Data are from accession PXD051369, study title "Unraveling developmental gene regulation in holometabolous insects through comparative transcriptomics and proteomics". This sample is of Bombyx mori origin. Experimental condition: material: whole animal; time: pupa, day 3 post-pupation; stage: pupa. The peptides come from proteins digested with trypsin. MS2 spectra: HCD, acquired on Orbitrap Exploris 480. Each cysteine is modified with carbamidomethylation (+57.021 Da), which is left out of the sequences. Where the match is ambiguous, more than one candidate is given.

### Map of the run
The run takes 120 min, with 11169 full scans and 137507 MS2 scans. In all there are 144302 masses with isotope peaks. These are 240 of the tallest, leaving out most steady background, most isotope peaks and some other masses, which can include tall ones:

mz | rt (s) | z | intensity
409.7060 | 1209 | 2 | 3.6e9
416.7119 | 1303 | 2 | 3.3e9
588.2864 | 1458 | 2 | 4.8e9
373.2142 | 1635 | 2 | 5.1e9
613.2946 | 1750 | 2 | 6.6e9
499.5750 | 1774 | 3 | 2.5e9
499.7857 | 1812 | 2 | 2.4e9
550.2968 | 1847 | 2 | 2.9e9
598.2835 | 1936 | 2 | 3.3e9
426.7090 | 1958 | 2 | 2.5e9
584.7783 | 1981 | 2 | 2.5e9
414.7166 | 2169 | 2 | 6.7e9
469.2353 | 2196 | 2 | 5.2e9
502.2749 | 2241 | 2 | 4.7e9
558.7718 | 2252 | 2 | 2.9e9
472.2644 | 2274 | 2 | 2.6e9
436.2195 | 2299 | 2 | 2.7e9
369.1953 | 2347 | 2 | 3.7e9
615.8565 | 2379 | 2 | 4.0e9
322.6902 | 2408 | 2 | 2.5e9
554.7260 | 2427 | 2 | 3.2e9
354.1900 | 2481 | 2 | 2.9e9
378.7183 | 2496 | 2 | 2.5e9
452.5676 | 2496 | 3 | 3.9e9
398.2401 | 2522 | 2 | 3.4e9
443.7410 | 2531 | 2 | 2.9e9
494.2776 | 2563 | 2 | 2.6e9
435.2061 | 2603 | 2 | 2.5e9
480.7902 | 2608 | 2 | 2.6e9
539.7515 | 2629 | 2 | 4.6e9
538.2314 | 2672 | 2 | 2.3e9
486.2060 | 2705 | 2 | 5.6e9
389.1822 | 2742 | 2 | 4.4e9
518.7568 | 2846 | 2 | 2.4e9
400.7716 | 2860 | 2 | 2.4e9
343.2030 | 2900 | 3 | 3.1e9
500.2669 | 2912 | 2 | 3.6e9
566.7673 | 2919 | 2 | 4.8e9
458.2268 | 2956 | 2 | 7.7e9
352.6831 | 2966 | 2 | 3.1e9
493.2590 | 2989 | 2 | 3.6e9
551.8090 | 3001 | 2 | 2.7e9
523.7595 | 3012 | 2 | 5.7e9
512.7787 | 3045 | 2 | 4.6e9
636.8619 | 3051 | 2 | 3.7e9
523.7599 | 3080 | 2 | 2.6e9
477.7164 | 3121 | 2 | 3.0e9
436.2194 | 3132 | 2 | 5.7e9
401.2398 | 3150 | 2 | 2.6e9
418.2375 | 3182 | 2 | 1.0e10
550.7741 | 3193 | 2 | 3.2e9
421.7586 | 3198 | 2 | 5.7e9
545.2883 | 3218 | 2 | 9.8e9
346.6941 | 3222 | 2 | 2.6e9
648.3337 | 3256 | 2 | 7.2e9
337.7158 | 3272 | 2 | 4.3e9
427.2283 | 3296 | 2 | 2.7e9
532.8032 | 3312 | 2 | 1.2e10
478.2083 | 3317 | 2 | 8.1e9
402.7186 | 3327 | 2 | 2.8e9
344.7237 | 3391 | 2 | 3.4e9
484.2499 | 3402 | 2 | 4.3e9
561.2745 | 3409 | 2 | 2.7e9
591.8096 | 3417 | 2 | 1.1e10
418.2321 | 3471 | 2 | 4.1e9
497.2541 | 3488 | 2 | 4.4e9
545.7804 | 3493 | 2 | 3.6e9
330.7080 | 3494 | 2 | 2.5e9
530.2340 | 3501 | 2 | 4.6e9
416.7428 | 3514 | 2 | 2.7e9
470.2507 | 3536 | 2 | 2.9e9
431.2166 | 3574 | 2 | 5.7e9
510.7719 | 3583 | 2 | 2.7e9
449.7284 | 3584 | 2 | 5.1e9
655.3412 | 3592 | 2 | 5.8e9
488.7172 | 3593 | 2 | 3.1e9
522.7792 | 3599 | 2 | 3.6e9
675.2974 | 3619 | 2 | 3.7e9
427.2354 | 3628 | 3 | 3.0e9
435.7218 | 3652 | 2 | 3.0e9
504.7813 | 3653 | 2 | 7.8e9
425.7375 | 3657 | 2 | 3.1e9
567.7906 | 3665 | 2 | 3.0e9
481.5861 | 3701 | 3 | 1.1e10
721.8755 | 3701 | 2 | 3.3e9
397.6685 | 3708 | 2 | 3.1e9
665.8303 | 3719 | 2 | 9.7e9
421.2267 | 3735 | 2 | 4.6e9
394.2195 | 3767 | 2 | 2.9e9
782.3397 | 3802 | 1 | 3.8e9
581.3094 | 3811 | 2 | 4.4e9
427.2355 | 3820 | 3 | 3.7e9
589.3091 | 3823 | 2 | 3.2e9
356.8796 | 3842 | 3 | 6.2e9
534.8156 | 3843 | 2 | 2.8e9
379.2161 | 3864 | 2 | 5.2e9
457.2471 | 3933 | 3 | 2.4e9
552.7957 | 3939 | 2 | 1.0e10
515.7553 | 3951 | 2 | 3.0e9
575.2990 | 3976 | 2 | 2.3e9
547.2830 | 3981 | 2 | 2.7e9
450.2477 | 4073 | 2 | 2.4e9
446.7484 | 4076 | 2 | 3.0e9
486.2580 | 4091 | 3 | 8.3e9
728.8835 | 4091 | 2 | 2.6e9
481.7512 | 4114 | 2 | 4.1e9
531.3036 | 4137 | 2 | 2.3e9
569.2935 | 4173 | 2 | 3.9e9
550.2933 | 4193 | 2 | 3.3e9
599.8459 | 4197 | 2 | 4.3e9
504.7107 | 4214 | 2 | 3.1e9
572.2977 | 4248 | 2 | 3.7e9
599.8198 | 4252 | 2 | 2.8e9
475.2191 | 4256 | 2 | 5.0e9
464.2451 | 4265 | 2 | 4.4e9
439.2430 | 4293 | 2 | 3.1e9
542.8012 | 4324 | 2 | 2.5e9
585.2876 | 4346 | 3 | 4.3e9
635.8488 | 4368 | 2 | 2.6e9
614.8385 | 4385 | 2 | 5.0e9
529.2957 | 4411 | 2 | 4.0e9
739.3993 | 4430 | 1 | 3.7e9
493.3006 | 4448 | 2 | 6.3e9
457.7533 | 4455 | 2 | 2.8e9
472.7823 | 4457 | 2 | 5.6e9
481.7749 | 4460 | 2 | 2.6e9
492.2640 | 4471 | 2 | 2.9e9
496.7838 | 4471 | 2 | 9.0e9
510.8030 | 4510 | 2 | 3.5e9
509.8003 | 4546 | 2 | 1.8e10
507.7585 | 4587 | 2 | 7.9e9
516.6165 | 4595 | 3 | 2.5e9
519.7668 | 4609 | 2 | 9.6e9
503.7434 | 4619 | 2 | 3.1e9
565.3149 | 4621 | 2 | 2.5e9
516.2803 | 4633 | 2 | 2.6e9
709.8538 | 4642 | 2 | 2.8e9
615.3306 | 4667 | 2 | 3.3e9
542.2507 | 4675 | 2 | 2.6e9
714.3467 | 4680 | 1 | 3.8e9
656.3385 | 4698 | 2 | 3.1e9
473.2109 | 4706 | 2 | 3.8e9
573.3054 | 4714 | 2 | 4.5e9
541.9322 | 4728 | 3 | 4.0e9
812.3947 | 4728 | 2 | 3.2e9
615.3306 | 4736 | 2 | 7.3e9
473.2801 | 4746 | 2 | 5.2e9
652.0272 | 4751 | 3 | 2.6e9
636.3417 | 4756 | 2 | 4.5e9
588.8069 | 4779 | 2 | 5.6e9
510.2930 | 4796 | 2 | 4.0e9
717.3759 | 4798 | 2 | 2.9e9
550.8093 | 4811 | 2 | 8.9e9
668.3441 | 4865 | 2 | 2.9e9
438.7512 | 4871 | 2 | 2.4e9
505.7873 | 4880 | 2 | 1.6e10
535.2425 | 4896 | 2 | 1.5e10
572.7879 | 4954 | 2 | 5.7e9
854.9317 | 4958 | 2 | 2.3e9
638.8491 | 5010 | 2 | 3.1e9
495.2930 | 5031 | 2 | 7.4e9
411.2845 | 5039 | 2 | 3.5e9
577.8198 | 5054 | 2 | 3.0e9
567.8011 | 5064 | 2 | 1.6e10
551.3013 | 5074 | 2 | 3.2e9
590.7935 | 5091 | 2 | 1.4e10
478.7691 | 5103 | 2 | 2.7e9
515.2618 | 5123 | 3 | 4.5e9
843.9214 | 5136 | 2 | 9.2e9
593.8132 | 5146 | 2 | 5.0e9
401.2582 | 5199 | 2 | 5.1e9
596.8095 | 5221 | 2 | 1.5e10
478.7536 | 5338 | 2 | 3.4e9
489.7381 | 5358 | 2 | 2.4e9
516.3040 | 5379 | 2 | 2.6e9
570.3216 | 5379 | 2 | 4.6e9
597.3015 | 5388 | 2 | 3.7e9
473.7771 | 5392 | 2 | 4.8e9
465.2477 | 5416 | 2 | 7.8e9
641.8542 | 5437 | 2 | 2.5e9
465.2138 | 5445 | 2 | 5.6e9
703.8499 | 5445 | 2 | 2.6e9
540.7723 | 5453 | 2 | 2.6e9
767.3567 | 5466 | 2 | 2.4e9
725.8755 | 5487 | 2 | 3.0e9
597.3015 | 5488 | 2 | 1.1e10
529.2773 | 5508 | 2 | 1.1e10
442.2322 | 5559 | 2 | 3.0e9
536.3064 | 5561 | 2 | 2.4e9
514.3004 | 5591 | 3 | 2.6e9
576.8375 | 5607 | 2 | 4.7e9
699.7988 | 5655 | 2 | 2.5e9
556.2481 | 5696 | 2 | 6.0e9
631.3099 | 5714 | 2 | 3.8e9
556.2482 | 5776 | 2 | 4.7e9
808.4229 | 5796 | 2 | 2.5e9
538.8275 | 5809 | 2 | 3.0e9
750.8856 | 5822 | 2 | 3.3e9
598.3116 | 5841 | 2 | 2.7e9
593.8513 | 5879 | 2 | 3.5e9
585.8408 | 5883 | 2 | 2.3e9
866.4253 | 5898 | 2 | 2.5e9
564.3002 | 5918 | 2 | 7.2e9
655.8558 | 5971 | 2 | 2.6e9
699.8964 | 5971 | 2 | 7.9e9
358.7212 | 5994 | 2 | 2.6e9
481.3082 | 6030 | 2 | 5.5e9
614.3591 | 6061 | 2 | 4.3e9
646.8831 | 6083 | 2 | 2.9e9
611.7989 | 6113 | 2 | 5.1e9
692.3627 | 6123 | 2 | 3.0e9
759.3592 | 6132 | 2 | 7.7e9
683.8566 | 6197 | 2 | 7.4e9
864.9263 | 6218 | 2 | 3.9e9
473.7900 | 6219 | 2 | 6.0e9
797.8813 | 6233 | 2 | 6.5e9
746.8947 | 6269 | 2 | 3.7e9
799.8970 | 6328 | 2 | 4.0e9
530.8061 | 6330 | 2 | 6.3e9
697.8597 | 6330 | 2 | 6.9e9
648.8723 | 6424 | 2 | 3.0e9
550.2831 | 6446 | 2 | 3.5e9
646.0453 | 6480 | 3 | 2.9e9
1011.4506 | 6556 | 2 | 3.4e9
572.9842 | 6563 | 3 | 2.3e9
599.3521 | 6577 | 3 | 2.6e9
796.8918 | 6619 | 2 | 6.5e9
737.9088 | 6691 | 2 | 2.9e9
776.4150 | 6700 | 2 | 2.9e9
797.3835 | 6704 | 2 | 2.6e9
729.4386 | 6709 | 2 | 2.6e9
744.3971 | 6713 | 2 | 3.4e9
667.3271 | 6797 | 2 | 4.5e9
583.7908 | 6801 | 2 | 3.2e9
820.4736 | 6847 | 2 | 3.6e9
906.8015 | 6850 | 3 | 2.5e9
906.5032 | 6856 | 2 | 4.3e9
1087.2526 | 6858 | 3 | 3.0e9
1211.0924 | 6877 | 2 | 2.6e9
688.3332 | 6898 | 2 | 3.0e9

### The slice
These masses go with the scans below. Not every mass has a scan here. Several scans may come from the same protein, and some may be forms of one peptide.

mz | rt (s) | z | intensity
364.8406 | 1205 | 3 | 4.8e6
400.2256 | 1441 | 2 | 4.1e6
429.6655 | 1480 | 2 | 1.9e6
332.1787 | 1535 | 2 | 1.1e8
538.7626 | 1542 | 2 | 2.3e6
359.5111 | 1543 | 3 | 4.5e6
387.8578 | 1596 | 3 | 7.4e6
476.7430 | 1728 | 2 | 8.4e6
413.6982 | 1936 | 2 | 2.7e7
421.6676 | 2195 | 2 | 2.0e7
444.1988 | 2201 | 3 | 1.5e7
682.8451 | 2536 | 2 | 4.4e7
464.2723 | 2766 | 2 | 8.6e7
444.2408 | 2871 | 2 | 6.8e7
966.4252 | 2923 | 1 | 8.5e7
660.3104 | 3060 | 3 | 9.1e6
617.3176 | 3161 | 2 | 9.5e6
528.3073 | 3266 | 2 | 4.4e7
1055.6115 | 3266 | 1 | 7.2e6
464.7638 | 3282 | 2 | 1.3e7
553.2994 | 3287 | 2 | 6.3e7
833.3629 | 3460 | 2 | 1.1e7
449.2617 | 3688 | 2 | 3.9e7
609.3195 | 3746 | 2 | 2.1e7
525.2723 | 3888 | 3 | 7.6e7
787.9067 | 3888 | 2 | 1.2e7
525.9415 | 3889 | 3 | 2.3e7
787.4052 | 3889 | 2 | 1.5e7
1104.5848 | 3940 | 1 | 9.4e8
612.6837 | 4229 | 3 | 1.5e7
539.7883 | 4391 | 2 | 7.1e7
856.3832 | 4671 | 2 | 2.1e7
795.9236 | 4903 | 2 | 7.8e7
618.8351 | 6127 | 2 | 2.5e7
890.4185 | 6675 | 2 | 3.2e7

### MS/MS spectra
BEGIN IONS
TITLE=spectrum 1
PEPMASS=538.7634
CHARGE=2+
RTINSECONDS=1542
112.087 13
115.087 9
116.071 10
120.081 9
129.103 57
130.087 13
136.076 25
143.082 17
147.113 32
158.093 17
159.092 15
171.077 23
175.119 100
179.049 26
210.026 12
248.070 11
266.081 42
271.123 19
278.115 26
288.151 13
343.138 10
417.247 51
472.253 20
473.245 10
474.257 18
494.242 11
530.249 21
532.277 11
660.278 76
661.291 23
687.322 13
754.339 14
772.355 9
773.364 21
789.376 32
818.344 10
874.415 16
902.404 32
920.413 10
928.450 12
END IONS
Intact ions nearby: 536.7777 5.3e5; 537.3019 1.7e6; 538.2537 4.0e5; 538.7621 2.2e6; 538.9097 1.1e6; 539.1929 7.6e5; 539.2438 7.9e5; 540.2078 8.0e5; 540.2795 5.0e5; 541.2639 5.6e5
Proposed sequence: MRQEDLER - 99%
Peak identities:
175.119 y1+
417.247 y3+
532.277 y4+
789.376 y6+
473.245 y7++
288.151 b2+
660.278 b5+
773.364 b6+
902.404 b7+
158.093 y1-NH3+
772.355 y6-NH3+
928.450 y7-NH3+
271.123 b2-NH3+
874.415 a7+
530.249 precursor-NH3++
112.087 immonium R-NH3

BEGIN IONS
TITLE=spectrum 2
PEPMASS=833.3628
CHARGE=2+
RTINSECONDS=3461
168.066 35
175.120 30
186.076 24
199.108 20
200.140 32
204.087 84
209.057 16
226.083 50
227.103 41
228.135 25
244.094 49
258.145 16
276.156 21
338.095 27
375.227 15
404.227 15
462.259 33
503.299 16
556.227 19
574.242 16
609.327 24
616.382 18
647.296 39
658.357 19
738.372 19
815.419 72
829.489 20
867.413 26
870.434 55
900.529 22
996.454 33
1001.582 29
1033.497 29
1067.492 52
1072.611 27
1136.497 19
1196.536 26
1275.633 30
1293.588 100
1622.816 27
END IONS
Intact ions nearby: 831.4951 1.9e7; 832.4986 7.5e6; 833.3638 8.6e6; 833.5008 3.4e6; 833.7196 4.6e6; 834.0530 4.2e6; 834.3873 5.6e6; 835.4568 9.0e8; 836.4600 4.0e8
Proposed sequence: ENEPEAEEEFSVEK - 99%
Peak identities:
276.156 y2+
375.227 y3+
462.259 y4+
609.327 y5+
738.372 y6+
867.413 y7+
996.454 y8+
1067.492 y9+
1196.536 y10+
1293.588 y11+
647.296 y11++
244.094 b2+
258.145 y2-H2O+
226.083 b2-H2O+
556.227 internal-PEAEE
Probable second peptide in the scan: NLYGGKYPDEPLSGR [z=2] - y1+ 175.120, b2+ 228.135, y6+ 658.357, y8+ 870.434, y9+ 1033.497, y12+ 1275.633

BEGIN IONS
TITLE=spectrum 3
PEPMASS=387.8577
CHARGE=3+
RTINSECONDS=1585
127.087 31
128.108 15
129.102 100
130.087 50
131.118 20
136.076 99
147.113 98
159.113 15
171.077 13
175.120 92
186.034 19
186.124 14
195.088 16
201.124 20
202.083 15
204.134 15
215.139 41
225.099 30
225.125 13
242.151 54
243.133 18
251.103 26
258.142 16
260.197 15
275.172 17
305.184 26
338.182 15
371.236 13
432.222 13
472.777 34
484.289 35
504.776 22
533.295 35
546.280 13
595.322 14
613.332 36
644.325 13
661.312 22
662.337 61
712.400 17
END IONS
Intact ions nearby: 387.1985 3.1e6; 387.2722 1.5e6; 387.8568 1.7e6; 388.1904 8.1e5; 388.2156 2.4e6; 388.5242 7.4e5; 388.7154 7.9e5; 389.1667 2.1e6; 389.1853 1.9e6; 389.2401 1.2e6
Proposed sequence: M(+15.99)TSNVESHLK - 99%
Peak identities:
147.113 y1+
260.197 y2+
484.289 y4+
613.332 y5+
712.400 y6+
129.102 y1-H2O+
130.087 y1-NH3+
595.322 y5-H2O+
338.182 internal-SHL

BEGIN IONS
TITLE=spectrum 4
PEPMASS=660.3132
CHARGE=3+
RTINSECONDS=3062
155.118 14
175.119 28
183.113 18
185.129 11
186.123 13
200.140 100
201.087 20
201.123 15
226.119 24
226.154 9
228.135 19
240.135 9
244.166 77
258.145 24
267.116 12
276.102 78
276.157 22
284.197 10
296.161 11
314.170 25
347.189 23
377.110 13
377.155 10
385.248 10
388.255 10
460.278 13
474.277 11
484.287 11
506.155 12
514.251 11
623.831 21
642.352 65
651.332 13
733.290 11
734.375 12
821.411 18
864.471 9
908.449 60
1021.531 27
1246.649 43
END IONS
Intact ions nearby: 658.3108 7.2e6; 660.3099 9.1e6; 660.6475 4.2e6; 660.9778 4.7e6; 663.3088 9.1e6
Proposed sequence: NINDM(+15.99)EPQISSSYHTVK - 90%
Peak identities:
484.287 y4+
734.375 y6+
821.411 y7+
908.449 y8+
1021.531 y9+
1246.649 y11+
623.831 y11++
228.135 b2+
733.290 b6+
200.140 a2+
377.110 internal-NDM(+15.99)
506.155 internal-NDM(+15.99)E

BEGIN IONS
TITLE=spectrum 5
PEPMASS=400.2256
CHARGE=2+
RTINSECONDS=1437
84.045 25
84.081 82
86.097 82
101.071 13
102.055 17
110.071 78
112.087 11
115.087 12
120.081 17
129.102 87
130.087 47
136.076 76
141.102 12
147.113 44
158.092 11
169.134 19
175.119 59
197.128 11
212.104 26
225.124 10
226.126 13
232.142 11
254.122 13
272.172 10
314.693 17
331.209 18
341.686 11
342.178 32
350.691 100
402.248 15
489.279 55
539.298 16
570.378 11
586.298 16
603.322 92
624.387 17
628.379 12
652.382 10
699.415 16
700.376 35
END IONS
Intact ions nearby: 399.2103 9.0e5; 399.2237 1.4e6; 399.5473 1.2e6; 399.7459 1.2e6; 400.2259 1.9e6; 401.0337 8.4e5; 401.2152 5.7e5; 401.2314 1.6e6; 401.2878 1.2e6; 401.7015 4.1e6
Proposed sequence: VPNSAVGR - 99%
Peak identities:
175.119 y1+
232.142 y2+
331.209 y3+
402.248 y4+
489.279 y5+
603.322 y6+
700.376 y7+
350.691 y7++
197.128 b2+
158.092 y1-NH3+
586.298 y6-NH3+
341.686 y7-H2O++
342.178 y7-NH3++
169.134 a2+
112.087 immonium R-NH3

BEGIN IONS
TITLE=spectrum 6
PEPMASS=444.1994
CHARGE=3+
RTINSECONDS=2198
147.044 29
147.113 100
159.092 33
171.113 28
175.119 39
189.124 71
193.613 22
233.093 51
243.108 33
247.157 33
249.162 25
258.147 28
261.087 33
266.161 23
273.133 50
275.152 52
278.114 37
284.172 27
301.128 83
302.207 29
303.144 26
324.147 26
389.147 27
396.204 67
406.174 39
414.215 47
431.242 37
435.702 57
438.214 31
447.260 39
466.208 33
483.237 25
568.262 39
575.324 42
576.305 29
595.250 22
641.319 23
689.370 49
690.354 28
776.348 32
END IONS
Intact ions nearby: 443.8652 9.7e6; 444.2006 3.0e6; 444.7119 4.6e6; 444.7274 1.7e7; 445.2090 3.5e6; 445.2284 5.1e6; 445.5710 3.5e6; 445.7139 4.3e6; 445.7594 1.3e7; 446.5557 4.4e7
Proposed sequence: HYLCDGNWHK via the M+1 peak - 99%
Peak identities:
147.113 y1+
284.172 y2+
641.319 y5+
301.128 b2+
414.215 b3+
266.161 y2-H2O+
396.204 b3-H2O+
273.133 a2+
389.147 internal-LCD
159.092 immonium W

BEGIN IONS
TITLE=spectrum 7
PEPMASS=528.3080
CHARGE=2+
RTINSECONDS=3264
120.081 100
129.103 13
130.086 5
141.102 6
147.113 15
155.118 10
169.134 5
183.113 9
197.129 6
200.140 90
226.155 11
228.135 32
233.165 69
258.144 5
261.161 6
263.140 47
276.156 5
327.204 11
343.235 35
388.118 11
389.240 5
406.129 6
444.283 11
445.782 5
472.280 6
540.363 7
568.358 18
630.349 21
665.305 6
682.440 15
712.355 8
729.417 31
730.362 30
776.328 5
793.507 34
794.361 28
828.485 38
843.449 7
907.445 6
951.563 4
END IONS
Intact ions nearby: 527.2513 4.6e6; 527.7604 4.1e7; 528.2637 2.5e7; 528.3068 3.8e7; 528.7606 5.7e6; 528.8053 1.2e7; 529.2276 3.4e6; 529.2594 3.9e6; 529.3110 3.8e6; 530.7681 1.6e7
Proposed sequence: NIVVGETPVK - 99%
Peak identities:
147.113 y1+
343.235 y3+
444.283 y4+
630.349 y6+
729.417 y7+
828.485 y8+
228.135 b2+
327.204 b3+
129.103 y1-H2O+
130.086 y1-NH3+
200.140 a2+

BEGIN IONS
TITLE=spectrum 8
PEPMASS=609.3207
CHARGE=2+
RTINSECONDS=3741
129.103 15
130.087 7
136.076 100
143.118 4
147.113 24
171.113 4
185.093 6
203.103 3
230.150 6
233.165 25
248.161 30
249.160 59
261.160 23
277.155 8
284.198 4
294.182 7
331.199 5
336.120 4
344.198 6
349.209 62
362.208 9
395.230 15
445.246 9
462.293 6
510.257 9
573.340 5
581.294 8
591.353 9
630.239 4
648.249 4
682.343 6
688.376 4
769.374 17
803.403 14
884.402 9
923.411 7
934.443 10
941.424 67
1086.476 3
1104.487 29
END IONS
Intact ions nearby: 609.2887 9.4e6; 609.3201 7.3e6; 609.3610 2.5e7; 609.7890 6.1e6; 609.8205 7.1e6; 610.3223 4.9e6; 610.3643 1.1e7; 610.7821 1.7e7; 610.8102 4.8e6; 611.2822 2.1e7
Proposed sequence: GLLMN(+0.98)GQQVTR - 60% / another sequence or form - 40%
Peak identities:
688.376 y6+
803.403 y7+
934.443 y8+
171.113 b2+
284.198 b3+
143.118 a2+

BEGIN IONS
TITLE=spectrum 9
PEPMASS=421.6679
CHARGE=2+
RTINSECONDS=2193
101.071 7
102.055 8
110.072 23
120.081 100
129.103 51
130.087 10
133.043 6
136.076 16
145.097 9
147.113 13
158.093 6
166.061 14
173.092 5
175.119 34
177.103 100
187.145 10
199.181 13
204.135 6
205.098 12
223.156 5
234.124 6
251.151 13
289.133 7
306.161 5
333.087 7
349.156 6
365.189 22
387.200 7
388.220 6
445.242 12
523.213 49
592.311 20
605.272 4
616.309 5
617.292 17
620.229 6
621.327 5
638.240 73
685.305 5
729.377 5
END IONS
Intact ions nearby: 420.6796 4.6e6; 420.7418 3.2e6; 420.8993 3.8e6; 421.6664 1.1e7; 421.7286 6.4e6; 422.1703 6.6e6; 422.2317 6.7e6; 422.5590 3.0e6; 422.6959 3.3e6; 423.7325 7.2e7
Proposed sequence: GFDGCMR - 95%
Peak identities:
175.119 y1+
306.161 y2+
523.213 y4+
638.240 y5+
205.098 b2+
158.093 y1-NH3+
289.133 y2-NH3+
620.229 y5-H2O+
177.103 a2+
333.087 internal-DGC
120.081 immonium F
133.043 immonium C(cam)

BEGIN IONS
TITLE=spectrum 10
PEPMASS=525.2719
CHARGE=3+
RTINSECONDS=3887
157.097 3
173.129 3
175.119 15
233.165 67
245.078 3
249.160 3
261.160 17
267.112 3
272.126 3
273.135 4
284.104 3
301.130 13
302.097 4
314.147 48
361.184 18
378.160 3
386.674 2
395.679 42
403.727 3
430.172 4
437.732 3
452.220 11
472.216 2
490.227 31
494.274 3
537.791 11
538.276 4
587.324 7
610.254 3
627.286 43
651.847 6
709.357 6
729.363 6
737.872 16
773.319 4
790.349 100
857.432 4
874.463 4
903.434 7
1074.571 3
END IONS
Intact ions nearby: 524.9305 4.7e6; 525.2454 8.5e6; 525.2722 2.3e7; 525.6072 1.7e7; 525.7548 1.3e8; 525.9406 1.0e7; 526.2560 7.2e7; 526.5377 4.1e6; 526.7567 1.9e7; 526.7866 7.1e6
Proposed sequence: VGDEVSISMEVRPR - 99%
Peak identities:
175.119 y1+
874.463 y7+
437.732 y7++
494.274 y8++
1074.571 y9+
537.791 y9++
587.324 y10++
651.847 y11++
709.357 y12++
737.872 y13++
157.097 b2+
272.126 b3+
857.432 y7-NH3+
729.363 y13-NH3++

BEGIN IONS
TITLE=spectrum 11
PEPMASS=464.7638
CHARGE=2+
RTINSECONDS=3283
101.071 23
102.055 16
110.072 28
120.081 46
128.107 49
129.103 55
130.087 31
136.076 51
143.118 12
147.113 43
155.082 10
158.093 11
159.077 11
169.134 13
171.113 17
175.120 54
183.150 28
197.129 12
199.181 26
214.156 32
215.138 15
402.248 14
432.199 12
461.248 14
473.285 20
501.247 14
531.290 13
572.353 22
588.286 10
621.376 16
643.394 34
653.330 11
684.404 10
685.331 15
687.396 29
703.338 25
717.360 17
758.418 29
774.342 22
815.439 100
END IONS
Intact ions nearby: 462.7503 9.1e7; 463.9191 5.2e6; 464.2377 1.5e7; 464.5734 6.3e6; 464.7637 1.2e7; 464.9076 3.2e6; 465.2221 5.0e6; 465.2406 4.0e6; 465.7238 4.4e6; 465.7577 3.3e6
Proposed sequence: IGN(+0.98)AVNALR - 99%
Peak identities:
175.120 y1+
473.285 y4+
572.353 y5+
643.394 y6+
758.418 y7+
815.439 y8+
171.113 b2+
158.093 y1-NH3+
143.118 a2+

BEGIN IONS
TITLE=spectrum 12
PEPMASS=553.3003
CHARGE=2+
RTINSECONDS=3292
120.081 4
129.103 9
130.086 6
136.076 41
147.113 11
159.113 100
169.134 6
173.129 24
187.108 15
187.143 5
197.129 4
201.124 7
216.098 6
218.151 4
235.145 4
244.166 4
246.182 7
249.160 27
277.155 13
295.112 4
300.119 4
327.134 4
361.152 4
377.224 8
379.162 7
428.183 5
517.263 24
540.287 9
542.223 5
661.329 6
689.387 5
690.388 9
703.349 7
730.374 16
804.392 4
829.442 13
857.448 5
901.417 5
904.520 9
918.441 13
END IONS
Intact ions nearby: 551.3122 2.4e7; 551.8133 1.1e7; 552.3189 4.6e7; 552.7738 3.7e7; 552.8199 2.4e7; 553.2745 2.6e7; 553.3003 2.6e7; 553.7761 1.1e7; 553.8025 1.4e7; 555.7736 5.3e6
Proposed sequence: LYVGGVPSDAK - 99%
Peak identities:
147.113 y1+
218.151 y2+
517.263 y5+
730.374 y8+
829.442 y9+
277.155 b2+
129.103 y1-H2O+
130.086 y1-NH3+
201.124 y2-NH3+
249.160 a2+
300.119 internal-PSD
136.076 immonium Y
Probable second peptide in the scan: SVNTYYMVK [z=2] - b2+ 187.108, y2+ 246.182, y3+ 377.224, y4+ 540.287, y5+ 703.349, y7+ 918.441

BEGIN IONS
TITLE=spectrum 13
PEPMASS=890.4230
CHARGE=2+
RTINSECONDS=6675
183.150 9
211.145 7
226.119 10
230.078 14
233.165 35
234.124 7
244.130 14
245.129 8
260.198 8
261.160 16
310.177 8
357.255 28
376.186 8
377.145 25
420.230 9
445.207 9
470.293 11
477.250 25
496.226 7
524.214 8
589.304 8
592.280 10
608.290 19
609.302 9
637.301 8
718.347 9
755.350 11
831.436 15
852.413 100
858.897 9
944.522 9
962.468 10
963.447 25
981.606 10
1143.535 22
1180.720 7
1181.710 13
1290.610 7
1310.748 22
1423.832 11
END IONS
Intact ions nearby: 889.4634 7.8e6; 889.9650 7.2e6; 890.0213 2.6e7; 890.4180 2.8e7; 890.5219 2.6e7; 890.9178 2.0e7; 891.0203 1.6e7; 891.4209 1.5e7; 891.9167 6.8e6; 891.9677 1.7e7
Proposed sequence: IFDNFYQPFMGCLK - 90%
Peak identities:
260.198 y2+
420.230 y3+
477.250 y4+
608.290 y5+
755.350 y6+
852.413 y7+
1143.535 y9+
1290.610 y10+
261.160 b2+
376.186 b3+
637.301 b5+
963.447 y8-NH3+
233.165 a2+
609.302 a5+
226.119 internal-QP
230.078 internal-DN
245.129 internal-PF
377.145 internal-FDN
524.214 internal-FDNF

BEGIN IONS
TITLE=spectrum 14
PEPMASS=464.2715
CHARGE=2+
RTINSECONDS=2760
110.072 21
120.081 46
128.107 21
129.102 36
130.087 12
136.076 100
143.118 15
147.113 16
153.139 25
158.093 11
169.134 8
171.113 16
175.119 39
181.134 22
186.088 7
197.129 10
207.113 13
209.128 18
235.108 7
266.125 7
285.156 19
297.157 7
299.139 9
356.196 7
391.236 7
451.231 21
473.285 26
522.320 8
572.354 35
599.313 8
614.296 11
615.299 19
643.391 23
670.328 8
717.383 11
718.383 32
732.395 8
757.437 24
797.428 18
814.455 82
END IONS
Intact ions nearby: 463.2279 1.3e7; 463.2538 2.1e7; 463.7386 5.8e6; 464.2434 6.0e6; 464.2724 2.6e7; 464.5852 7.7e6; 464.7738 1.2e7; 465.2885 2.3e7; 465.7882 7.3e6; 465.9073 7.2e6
Compared with scan 11, the neutral mass is about 0.98 Da lighter. Recurring here: scan 11's b2+, y1+, y4+, y5+ and y6+. Shifted by that mass: scan 11's y7+ to 757.437, y8+ to 814.455.
Proposed sequence: IGNAVNALR - 99%
Peak identities:
175.119 y1+
473.285 y4+
572.354 y5+
643.391 y6+
757.437 y7+
814.455 y8+
171.113 b2+
285.156 b3+
356.196 b4+
158.093 y1-NH3+
797.428 y8-NH3+
143.118 a2+

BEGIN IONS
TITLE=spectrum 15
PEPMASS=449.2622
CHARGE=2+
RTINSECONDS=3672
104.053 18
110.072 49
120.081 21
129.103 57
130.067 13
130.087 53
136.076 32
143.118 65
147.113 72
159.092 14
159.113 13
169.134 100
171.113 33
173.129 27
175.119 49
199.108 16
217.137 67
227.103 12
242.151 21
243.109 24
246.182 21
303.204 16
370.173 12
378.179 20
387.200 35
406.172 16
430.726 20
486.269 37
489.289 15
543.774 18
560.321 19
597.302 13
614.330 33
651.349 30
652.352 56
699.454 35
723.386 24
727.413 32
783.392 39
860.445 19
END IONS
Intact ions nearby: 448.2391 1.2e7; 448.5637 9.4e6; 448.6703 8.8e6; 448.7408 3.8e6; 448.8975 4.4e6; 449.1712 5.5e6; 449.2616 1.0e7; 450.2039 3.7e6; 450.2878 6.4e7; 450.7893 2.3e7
Proposed sequence: GILQVPDR - 90%
Peak identities:
175.119 y1+
387.200 y3+
486.269 y4+
614.330 y5+
727.413 y6+
171.113 b2+
370.173 y3-NH3+
597.302 y5-NH3+
143.118 a2+

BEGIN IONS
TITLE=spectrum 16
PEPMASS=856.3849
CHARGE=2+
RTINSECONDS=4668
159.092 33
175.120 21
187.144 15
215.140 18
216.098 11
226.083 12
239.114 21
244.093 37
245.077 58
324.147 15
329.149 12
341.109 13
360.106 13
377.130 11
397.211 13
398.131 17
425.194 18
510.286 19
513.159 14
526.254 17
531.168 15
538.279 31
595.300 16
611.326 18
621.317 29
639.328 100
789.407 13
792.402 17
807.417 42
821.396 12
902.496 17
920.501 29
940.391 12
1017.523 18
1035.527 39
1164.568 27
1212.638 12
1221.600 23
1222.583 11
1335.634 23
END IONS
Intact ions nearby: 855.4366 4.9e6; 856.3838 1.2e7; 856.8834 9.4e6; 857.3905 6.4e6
Proposed sequence: LTWHTPALDEGNNED - 99%
Peak identities:
377.130 y3+
215.140 b2+
538.279 b4+
639.328 b5+
807.417 b7+
920.501 b8+
1035.527 b9+
1164.568 b10+
1221.600 b11+
1335.634 b12+
245.077 y2-H2O+
360.106 y3-NH3+
531.168 y5-NH3+
621.317 b5-H2O+
789.407 b7-H2O+
902.496 b8-H2O+
1017.523 b9-H2O+
187.144 a2+
510.286 a4+
216.098 internal-NE-CO
226.083 internal-NE-H2O
239.114 internal-HT
244.093 internal-NE
324.147 internal-WH
397.211 internal-PALD
425.194 internal-TWH
526.254 internal-PALDE
159.092 immonium W

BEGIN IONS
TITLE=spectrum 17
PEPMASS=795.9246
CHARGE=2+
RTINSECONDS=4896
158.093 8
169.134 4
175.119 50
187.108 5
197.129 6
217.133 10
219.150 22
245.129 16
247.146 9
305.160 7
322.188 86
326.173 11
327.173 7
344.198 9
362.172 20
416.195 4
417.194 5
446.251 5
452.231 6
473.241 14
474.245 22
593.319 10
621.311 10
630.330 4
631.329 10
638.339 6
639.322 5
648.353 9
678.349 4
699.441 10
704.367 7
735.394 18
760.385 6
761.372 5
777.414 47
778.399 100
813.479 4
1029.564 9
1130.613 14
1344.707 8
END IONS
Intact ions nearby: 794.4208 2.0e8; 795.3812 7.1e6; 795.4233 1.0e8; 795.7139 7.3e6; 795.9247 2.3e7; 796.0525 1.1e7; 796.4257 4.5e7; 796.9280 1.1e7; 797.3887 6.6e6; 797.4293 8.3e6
Proposed sequence: FVDVTSENPQLTLK - 90%
Peak identities:
699.441 y6+
813.479 y7+
1029.564 y9+
1130.613 y10+
1344.707 y12+
247.146 b2+
362.172 b3+
219.150 a2+

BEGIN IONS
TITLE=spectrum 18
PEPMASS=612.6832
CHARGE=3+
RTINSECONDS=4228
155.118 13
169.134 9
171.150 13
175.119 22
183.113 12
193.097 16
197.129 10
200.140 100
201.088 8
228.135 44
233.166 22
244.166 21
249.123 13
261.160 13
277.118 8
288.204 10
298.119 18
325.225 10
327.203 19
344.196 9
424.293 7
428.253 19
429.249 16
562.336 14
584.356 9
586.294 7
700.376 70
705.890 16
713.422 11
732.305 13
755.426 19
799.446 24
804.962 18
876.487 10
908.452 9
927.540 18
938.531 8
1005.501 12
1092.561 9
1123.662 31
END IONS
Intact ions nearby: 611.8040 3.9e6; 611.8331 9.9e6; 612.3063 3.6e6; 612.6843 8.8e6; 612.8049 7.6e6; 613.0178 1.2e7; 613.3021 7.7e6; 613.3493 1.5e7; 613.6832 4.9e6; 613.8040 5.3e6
Against scan 7, the neutral mass is about 780.43 Da heavier. The peaks in common include scan 7's b2+ and b3+. Shifted by that mass: that scan's y1+ to 927.540 (y9+ here), y3+ to 1123.662 (y11+ here).
Proposed sequence: NIVVGETPVKVPNSAVGR - 90%
Peak identities:
175.119 y1+
700.376 y7+
799.446 y8+
927.540 y9+
1123.662 y11+
562.336 y11++
705.890 y14++
755.426 y15++
804.962 y16++
228.135 b2+
327.203 b3+
586.294 y6-NH3+
200.140 a2+
169.134 internal-PV-CO
197.129 internal-PV
325.225 internal-PVK
424.293 internal-PVKV

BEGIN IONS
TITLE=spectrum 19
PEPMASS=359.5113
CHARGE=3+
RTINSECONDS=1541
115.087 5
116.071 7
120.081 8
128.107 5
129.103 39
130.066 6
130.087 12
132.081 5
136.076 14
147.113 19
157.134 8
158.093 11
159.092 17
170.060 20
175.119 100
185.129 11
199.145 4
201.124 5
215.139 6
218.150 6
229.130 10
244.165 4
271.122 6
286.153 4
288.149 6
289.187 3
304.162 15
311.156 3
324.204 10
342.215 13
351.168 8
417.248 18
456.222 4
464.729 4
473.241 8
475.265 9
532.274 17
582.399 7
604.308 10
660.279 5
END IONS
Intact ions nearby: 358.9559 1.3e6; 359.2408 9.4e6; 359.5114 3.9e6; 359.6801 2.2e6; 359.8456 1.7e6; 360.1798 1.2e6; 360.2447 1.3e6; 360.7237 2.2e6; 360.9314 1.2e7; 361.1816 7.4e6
Same neutral mass as scan 1, in a different charge state and at about the same time. Recurring here: scan 1's b2+, b5+, y1+, y3+, y4+ and y7++.
Proposed sequence: MRQEDLER - 99%
Peak identities:
175.119 y1+
304.162 y2+
417.248 y3+
532.274 y4+
473.241 y7++
288.149 b2+
660.279 b5+
158.093 y1-NH3+
286.153 y2-H2O+
464.729 y7-NH3++
271.122 b2-NH3+

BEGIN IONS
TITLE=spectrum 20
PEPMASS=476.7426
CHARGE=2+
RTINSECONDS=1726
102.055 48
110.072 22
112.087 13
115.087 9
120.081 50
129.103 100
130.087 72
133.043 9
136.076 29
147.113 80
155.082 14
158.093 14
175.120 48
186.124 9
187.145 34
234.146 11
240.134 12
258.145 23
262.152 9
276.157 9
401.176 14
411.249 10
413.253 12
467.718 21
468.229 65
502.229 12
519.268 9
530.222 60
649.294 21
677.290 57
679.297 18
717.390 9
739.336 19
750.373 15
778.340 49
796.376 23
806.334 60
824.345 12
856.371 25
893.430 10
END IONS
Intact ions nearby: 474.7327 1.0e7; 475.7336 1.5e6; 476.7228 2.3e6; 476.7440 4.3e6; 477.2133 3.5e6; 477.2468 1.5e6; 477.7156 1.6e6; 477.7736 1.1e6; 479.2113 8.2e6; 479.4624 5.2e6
Proposed sequence: RGFTGCVR - 99%
Peak identities:
175.120 y1+
796.376 y7+
519.268 b5+
679.297 b6+
158.093 y1-NH3+
468.229 precursor-NH3++
112.087 immonium R-NH3
120.081 immonium F
133.043 immonium C(cam)

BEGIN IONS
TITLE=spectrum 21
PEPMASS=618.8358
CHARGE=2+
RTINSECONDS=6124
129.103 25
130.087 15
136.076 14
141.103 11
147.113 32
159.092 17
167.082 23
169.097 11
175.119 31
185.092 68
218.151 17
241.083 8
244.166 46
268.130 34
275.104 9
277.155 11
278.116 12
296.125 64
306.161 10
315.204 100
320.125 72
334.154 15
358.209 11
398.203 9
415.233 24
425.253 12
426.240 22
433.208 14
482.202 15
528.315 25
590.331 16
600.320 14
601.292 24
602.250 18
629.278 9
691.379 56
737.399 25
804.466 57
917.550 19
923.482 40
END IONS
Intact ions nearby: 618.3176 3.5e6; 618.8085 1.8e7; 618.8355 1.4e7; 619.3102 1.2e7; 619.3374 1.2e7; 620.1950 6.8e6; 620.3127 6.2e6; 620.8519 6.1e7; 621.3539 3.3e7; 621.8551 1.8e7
Proposed sequence: DGFILYLGNPK - 99%
Peak identities:
147.113 y1+
244.166 y2+
358.209 y3+
415.233 y4+
528.315 y5+
691.379 y6+
804.466 y7+
917.550 y8+
320.125 b3+
433.208 b4+
129.103 y1-H2O+
130.087 y1-NH3+
398.203 y4-NH3+
136.076 immonium Y

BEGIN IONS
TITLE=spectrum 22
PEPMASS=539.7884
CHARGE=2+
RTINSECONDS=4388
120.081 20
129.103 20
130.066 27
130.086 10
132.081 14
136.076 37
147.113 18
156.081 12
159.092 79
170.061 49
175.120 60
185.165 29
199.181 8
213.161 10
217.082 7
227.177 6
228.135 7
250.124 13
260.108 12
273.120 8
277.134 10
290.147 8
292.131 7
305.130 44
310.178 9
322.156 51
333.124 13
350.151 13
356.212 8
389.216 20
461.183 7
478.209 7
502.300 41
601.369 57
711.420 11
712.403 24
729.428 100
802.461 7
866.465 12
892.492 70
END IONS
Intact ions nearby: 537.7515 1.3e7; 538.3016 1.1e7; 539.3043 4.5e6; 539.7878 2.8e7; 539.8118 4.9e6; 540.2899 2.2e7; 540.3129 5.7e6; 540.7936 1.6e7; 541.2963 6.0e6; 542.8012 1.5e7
Proposed sequence: WYQVIVDR - 99%
Peak identities:
175.120 y1+
290.147 y2+
389.216 y3+
502.300 y4+
601.369 y5+
729.428 y6+
892.492 y7+
350.151 b2+
478.209 b3+
273.120 y2-NH3+
711.420 y6-H2O+
712.403 y6-NH3+
356.212 y6-H2O++
461.183 b3-NH3+
322.156 a2+
185.165 internal-VI-CO
213.161 internal-VI
228.135 internal-QV
292.131 internal-YQ
136.076 immonium Y
159.092 immonium W

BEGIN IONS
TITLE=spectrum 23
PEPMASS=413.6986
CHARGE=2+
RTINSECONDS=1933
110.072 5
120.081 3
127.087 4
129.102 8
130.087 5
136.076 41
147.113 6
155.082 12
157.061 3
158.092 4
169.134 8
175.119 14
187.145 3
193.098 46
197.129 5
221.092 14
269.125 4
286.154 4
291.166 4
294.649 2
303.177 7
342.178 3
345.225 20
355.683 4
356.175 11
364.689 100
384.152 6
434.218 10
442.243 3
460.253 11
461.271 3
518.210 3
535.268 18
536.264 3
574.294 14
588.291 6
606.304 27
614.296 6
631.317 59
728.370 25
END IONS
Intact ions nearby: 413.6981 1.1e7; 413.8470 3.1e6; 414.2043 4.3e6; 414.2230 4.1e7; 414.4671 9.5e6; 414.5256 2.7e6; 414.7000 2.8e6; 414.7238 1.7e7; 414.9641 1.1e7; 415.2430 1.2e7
Proposed sequence: GYATMAGR - 99%
Peak identities:
175.119 y1+
303.177 y3+
434.218 y4+
535.268 y5+
606.304 y6+
221.092 b2+
158.092 y1-NH3+
286.154 y3-NH3+
588.291 y6-H2O+
294.649 y6-H2O++
193.098 a2+
136.076 immonium Y

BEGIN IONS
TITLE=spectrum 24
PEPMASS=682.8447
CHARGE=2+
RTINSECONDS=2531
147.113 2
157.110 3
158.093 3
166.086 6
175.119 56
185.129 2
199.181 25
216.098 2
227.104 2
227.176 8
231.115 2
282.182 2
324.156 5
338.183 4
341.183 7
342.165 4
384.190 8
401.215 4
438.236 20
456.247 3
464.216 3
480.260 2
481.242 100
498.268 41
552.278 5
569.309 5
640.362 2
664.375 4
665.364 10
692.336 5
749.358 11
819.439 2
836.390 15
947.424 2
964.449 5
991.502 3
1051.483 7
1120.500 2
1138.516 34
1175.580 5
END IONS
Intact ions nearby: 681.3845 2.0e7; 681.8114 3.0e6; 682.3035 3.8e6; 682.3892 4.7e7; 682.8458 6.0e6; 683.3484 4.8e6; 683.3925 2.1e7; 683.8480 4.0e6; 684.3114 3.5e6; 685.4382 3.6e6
Proposed sequence: LISSQSGPQEYR - 99%
Peak identities:
175.119 y1+
338.183 y2+
692.336 y5+
749.358 y6+
836.390 y7+
964.449 y8+
1051.483 y9+
1138.516 y10+
227.176 b2+
157.110 y1-H2O+
158.093 y1-NH3+
947.424 y8-NH3+
1120.500 y10-H2O+
199.181 a2+
216.098 internal-SQ

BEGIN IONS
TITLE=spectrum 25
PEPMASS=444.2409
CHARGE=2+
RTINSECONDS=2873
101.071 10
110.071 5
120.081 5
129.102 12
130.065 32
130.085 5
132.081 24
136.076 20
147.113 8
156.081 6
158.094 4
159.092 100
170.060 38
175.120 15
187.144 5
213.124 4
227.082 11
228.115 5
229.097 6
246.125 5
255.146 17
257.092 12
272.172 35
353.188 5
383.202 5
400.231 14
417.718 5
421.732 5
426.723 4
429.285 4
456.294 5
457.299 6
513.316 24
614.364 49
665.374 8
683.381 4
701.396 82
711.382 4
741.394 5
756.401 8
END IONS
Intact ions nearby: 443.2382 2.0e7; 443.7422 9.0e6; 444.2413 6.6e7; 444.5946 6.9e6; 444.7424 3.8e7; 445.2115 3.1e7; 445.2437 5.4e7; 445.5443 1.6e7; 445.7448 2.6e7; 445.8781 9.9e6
Proposed sequence: WSTLQPR - 99%
Peak identities:
175.120 y1+
272.172 y2+
400.231 y3+
513.316 y4+
614.364 y5+
701.396 y6+
158.094 y1-NH3+
255.146 y2-NH3+
383.202 y3-NH3+
683.381 y6-H2O+
246.125 a2+
101.071 immonium Q
159.092 immonium W

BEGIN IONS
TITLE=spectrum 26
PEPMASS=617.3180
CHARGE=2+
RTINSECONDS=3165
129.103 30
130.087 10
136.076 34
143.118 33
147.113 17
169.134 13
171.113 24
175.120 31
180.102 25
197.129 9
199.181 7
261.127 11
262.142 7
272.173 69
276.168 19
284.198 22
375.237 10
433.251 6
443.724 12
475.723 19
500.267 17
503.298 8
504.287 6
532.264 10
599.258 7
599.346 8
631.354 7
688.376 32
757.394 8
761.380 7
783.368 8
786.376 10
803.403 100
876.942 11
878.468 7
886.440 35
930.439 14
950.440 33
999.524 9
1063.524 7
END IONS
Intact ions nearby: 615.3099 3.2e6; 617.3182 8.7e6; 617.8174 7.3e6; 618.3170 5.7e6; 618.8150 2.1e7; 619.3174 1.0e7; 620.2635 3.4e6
Proposed sequence: GLLM(+15.99)N(+0.98)GQQVTR - 99%
Peak identities:
175.120 y1+
276.168 y2+
375.237 y3+
503.298 y4+
631.354 y5+
688.376 y6+
803.403 y7+
950.440 y8+
475.723 y8++
1063.524 y9+
532.264 y9++
171.113 b2+
284.198 b3+
786.376 y7-NH3+
886.440 y8-CH4SO+
443.724 y8-CH4SO++
999.524 y9-CH4SO+
500.267 y9-CH4SO++
143.118 a2+
261.127 internal-LM(+15.99)

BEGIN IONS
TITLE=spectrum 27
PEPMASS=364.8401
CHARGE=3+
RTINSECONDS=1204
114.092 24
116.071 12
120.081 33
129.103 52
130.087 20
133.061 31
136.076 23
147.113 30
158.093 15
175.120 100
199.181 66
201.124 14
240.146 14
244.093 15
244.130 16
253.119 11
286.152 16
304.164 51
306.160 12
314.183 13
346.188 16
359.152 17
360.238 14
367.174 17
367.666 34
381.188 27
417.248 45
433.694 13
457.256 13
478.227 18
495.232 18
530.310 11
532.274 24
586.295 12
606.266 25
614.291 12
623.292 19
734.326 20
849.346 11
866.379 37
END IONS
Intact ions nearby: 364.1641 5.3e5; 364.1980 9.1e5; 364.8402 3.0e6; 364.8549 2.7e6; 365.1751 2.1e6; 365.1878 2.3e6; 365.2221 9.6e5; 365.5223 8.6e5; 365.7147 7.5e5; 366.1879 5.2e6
Compared with scan 1, this peptide measures about 15.99 Da heavier. The peaks in common include that scan's y1+, y3+ and y4+.
Proposed sequence: M(+15.99)RQEDLER - 90%
Peak identities:
175.120 y1+
304.164 y2+
417.248 y3+
532.274 y4+
158.093 y1-NH3+
286.152 y2-H2O+
240.146 b2-CH4SO+

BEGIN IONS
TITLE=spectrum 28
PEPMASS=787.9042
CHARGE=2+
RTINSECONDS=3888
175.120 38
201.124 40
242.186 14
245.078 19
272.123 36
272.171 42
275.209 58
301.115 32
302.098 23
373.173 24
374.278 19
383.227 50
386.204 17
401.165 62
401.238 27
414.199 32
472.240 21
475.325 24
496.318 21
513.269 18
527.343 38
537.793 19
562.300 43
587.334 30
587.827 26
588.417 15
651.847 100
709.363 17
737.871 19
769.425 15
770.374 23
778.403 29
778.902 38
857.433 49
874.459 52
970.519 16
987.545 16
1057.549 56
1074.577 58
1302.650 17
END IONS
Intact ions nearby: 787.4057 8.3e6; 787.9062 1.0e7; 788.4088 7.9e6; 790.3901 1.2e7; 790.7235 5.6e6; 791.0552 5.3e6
Proposed sequence: VGDEVSISMEVRPR via the M+1 peak - 99%
Peak identities:
175.120 y1+
272.171 y2+
527.343 y4+
874.459 y7+
987.545 y8+
1074.577 y9+
537.793 y9++
651.847 y11++
709.363 y12++
737.871 y13++
272.123 b3+
401.165 b4+
1302.650 b12+
769.425 y6-H2O+
857.433 y7-NH3+
970.519 y8-NH3+
1057.549 y9-NH3+
373.173 a4+
778.403 precursor-H2O++
778.902 precursor-NH3++
201.124 internal-SI
245.078 internal-DE
302.098 internal-GDE

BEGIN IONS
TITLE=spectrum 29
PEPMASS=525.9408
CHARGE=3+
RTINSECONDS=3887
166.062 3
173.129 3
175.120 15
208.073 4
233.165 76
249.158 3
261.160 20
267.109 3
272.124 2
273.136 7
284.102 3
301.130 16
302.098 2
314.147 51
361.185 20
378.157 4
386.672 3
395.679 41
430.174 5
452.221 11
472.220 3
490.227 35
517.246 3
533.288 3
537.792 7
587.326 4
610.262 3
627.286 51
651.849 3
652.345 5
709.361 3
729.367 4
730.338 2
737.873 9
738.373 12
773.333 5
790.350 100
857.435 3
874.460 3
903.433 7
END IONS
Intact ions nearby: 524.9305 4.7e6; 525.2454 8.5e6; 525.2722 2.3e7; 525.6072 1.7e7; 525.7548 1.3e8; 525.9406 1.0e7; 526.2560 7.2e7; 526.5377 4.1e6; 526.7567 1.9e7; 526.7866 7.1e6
Proposed sequence: VGDEVSISMEVRPR via the M+2 peak - 90%
Peak identities:
175.120 y1+
874.460 y7+
537.792 y9++
587.326 y10++
651.849 y11++
709.361 y12++
737.873 y13++
272.124 b3+
857.435 y7-NH3+
652.345 y11++ isotope
738.373 y13++ isotope

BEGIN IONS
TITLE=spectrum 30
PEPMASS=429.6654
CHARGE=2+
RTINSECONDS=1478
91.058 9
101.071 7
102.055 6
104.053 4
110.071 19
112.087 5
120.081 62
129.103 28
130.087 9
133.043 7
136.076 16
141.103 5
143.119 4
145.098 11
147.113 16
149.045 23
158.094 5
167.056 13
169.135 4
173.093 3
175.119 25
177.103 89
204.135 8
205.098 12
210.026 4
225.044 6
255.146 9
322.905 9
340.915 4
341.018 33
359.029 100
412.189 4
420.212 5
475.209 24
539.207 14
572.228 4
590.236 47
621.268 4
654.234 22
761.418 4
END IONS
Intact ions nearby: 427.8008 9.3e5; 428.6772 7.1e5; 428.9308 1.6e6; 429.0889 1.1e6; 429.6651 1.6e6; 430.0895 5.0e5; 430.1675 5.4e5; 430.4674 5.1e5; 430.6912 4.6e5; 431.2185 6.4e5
Relative to scan 9, this peptide measures about 16.00 Da heavier. Recurring here: that scan's b2+ and y1+. Shifted by that mass: scan 9's y4+ to 539.207, y5+ to 654.234.
Proposed sequence: GFDGCM(+15.99)R - 95%
Peak identities:
175.119 y1+
539.207 y4+
654.234 y5+
205.098 b2+
158.094 y1-NH3+
475.209 y4-CH4SO+
590.236 y5-CH4SO+
177.103 a2+
104.053 immonium M
112.087 immonium R-NH3
120.081 immonium F
133.043 immonium C(cam)

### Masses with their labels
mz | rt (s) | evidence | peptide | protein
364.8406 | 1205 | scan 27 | M(+15.99)RQEDLER | Laminin subunit alpha (A0A8R2LYW9)
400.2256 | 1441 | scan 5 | VPNSAVGR | Laminin subunit alpha (A0A8R2LYW9)
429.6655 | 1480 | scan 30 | GFDGCM(+15.99)R | Laminin subunit alpha (A0A8R2LYW9)
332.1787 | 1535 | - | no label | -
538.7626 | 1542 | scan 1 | MRQEDLER | Laminin subunit alpha (A0A8R2LYW9)
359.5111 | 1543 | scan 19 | MRQEDLER | Laminin subunit alpha (A0A8R2LYW9)
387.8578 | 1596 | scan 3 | M(+15.99)TSNVESHLK | Laminin subunit alpha (A0A8R2LYW9)
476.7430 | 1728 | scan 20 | RGFTGCVR | Laminin subunit alpha (A0A8R2LYW9)
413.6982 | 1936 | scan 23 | GYATMAGR | Laminin subunit alpha (A0A8R2LYW9)
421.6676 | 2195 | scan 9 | GFDGCMR | Laminin subunit alpha (A0A8R2LYW9)
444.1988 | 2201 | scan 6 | HYLCDGNWHK via the M+1 peak | Laminin subunit alpha (A0A8R2LYW9)
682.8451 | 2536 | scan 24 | LISSQSGPQEYR | Laminin subunit alpha (A0A8R2LYW9)
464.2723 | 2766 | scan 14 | IGNAVNALR | Laminin subunit alpha (A0A8R2LYW9)
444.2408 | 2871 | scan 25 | WSTLQPR | Laminin subunit alpha (A0A8R2LYW9)
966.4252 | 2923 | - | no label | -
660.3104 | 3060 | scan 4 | NINDM(+15.99)EPQISSSYHTVK | Laminin subunit alpha (A0A8R2LYW9)
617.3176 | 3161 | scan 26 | GLLM(+15.99)N(+0.98)GQQVTR | Laminin subunit alpha (A0A8R2LYW9)
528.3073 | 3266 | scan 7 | NIVVGETPVK | Laminin subunit alpha (A0A8R2LYW9)
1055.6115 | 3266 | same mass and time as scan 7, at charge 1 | NIVVGETPVK | Laminin subunit alpha (A0A8R2LYW9)
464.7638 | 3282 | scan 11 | IGN(+0.98)AVNALR | Laminin subunit alpha (A0A8R2LYW9)
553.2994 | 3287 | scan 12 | LYVGGVPSDAK | Laminin subunit alpha (A0A8R2LYW9)
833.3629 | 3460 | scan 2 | ENEPEAEEEFSVEK | HP1b-L
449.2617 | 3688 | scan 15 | GILQVPDR | Laminin subunit alpha (A0A8R2LYW9)
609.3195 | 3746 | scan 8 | GLLMN(+0.98)GQQVTR (uncertain) | Laminin subunit alpha (A0A8R2LYW9), if the peptide is right
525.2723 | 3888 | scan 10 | VGDEVSISMEVRPR | Laminin subunit alpha (A0A8R2LYW9)
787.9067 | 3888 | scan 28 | VGDEVSISMEVRPR via the M+1 peak | Laminin subunit alpha (A0A8R2LYW9)
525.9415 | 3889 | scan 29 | VGDEVSISMEVRPR via the M+2 peak | Laminin subunit alpha (A0A8R2LYW9)
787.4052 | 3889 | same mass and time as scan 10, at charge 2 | VGDEVSISMEVRPR | Laminin subunit alpha (A0A8R2LYW9)
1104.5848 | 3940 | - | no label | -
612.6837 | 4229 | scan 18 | NIVVGETPVKVPNSAVGR | Laminin subunit alpha (A0A8R2LYW9)
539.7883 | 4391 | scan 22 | WYQVIVDR | Laminin subunit alpha (A0A8R2LYW9)
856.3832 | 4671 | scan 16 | LTWHTPALDEGNNED | HP1b-L
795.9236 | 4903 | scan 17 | FVDVTSENPQLTLK | Laminin subunit alpha (A0A8R2LYW9)
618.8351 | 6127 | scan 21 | DGFILYLGNPK | Laminin subunit alpha (A0A8R2LYW9)
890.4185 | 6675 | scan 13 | IFDNFYQPFMGCLK | Laminin subunit alpha (A0A8R2LYW9)

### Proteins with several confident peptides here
- Scans 1, 3, 4, 5, 6, 7, 9, 10, 11, 12, 13, 14, 15, 17, 18, 19, 20, 21, 22, 23, 24, 25, 26, 27, 28, 29 and 30: 21 peptides of Laminin subunit alpha (A0A8R2LYW9). These scans cover residues 2599-2633, 2668-2674, 2698-2708, 2760-2767, 2810-2820, 2863-2874, 2879-2886, 3000-3014, 3055-3068, 3471-3504, 3534-3547, 3593-3602 and 3656-3681 of its 3691 residues. Scan 8 may belong here too.
- Scans 2 and 16: 2 peptides of Heterochromatin protein 1 (HP1b-L, C8KIP4). These scans cover residues 7-20 and 165-179 of its 179 residues.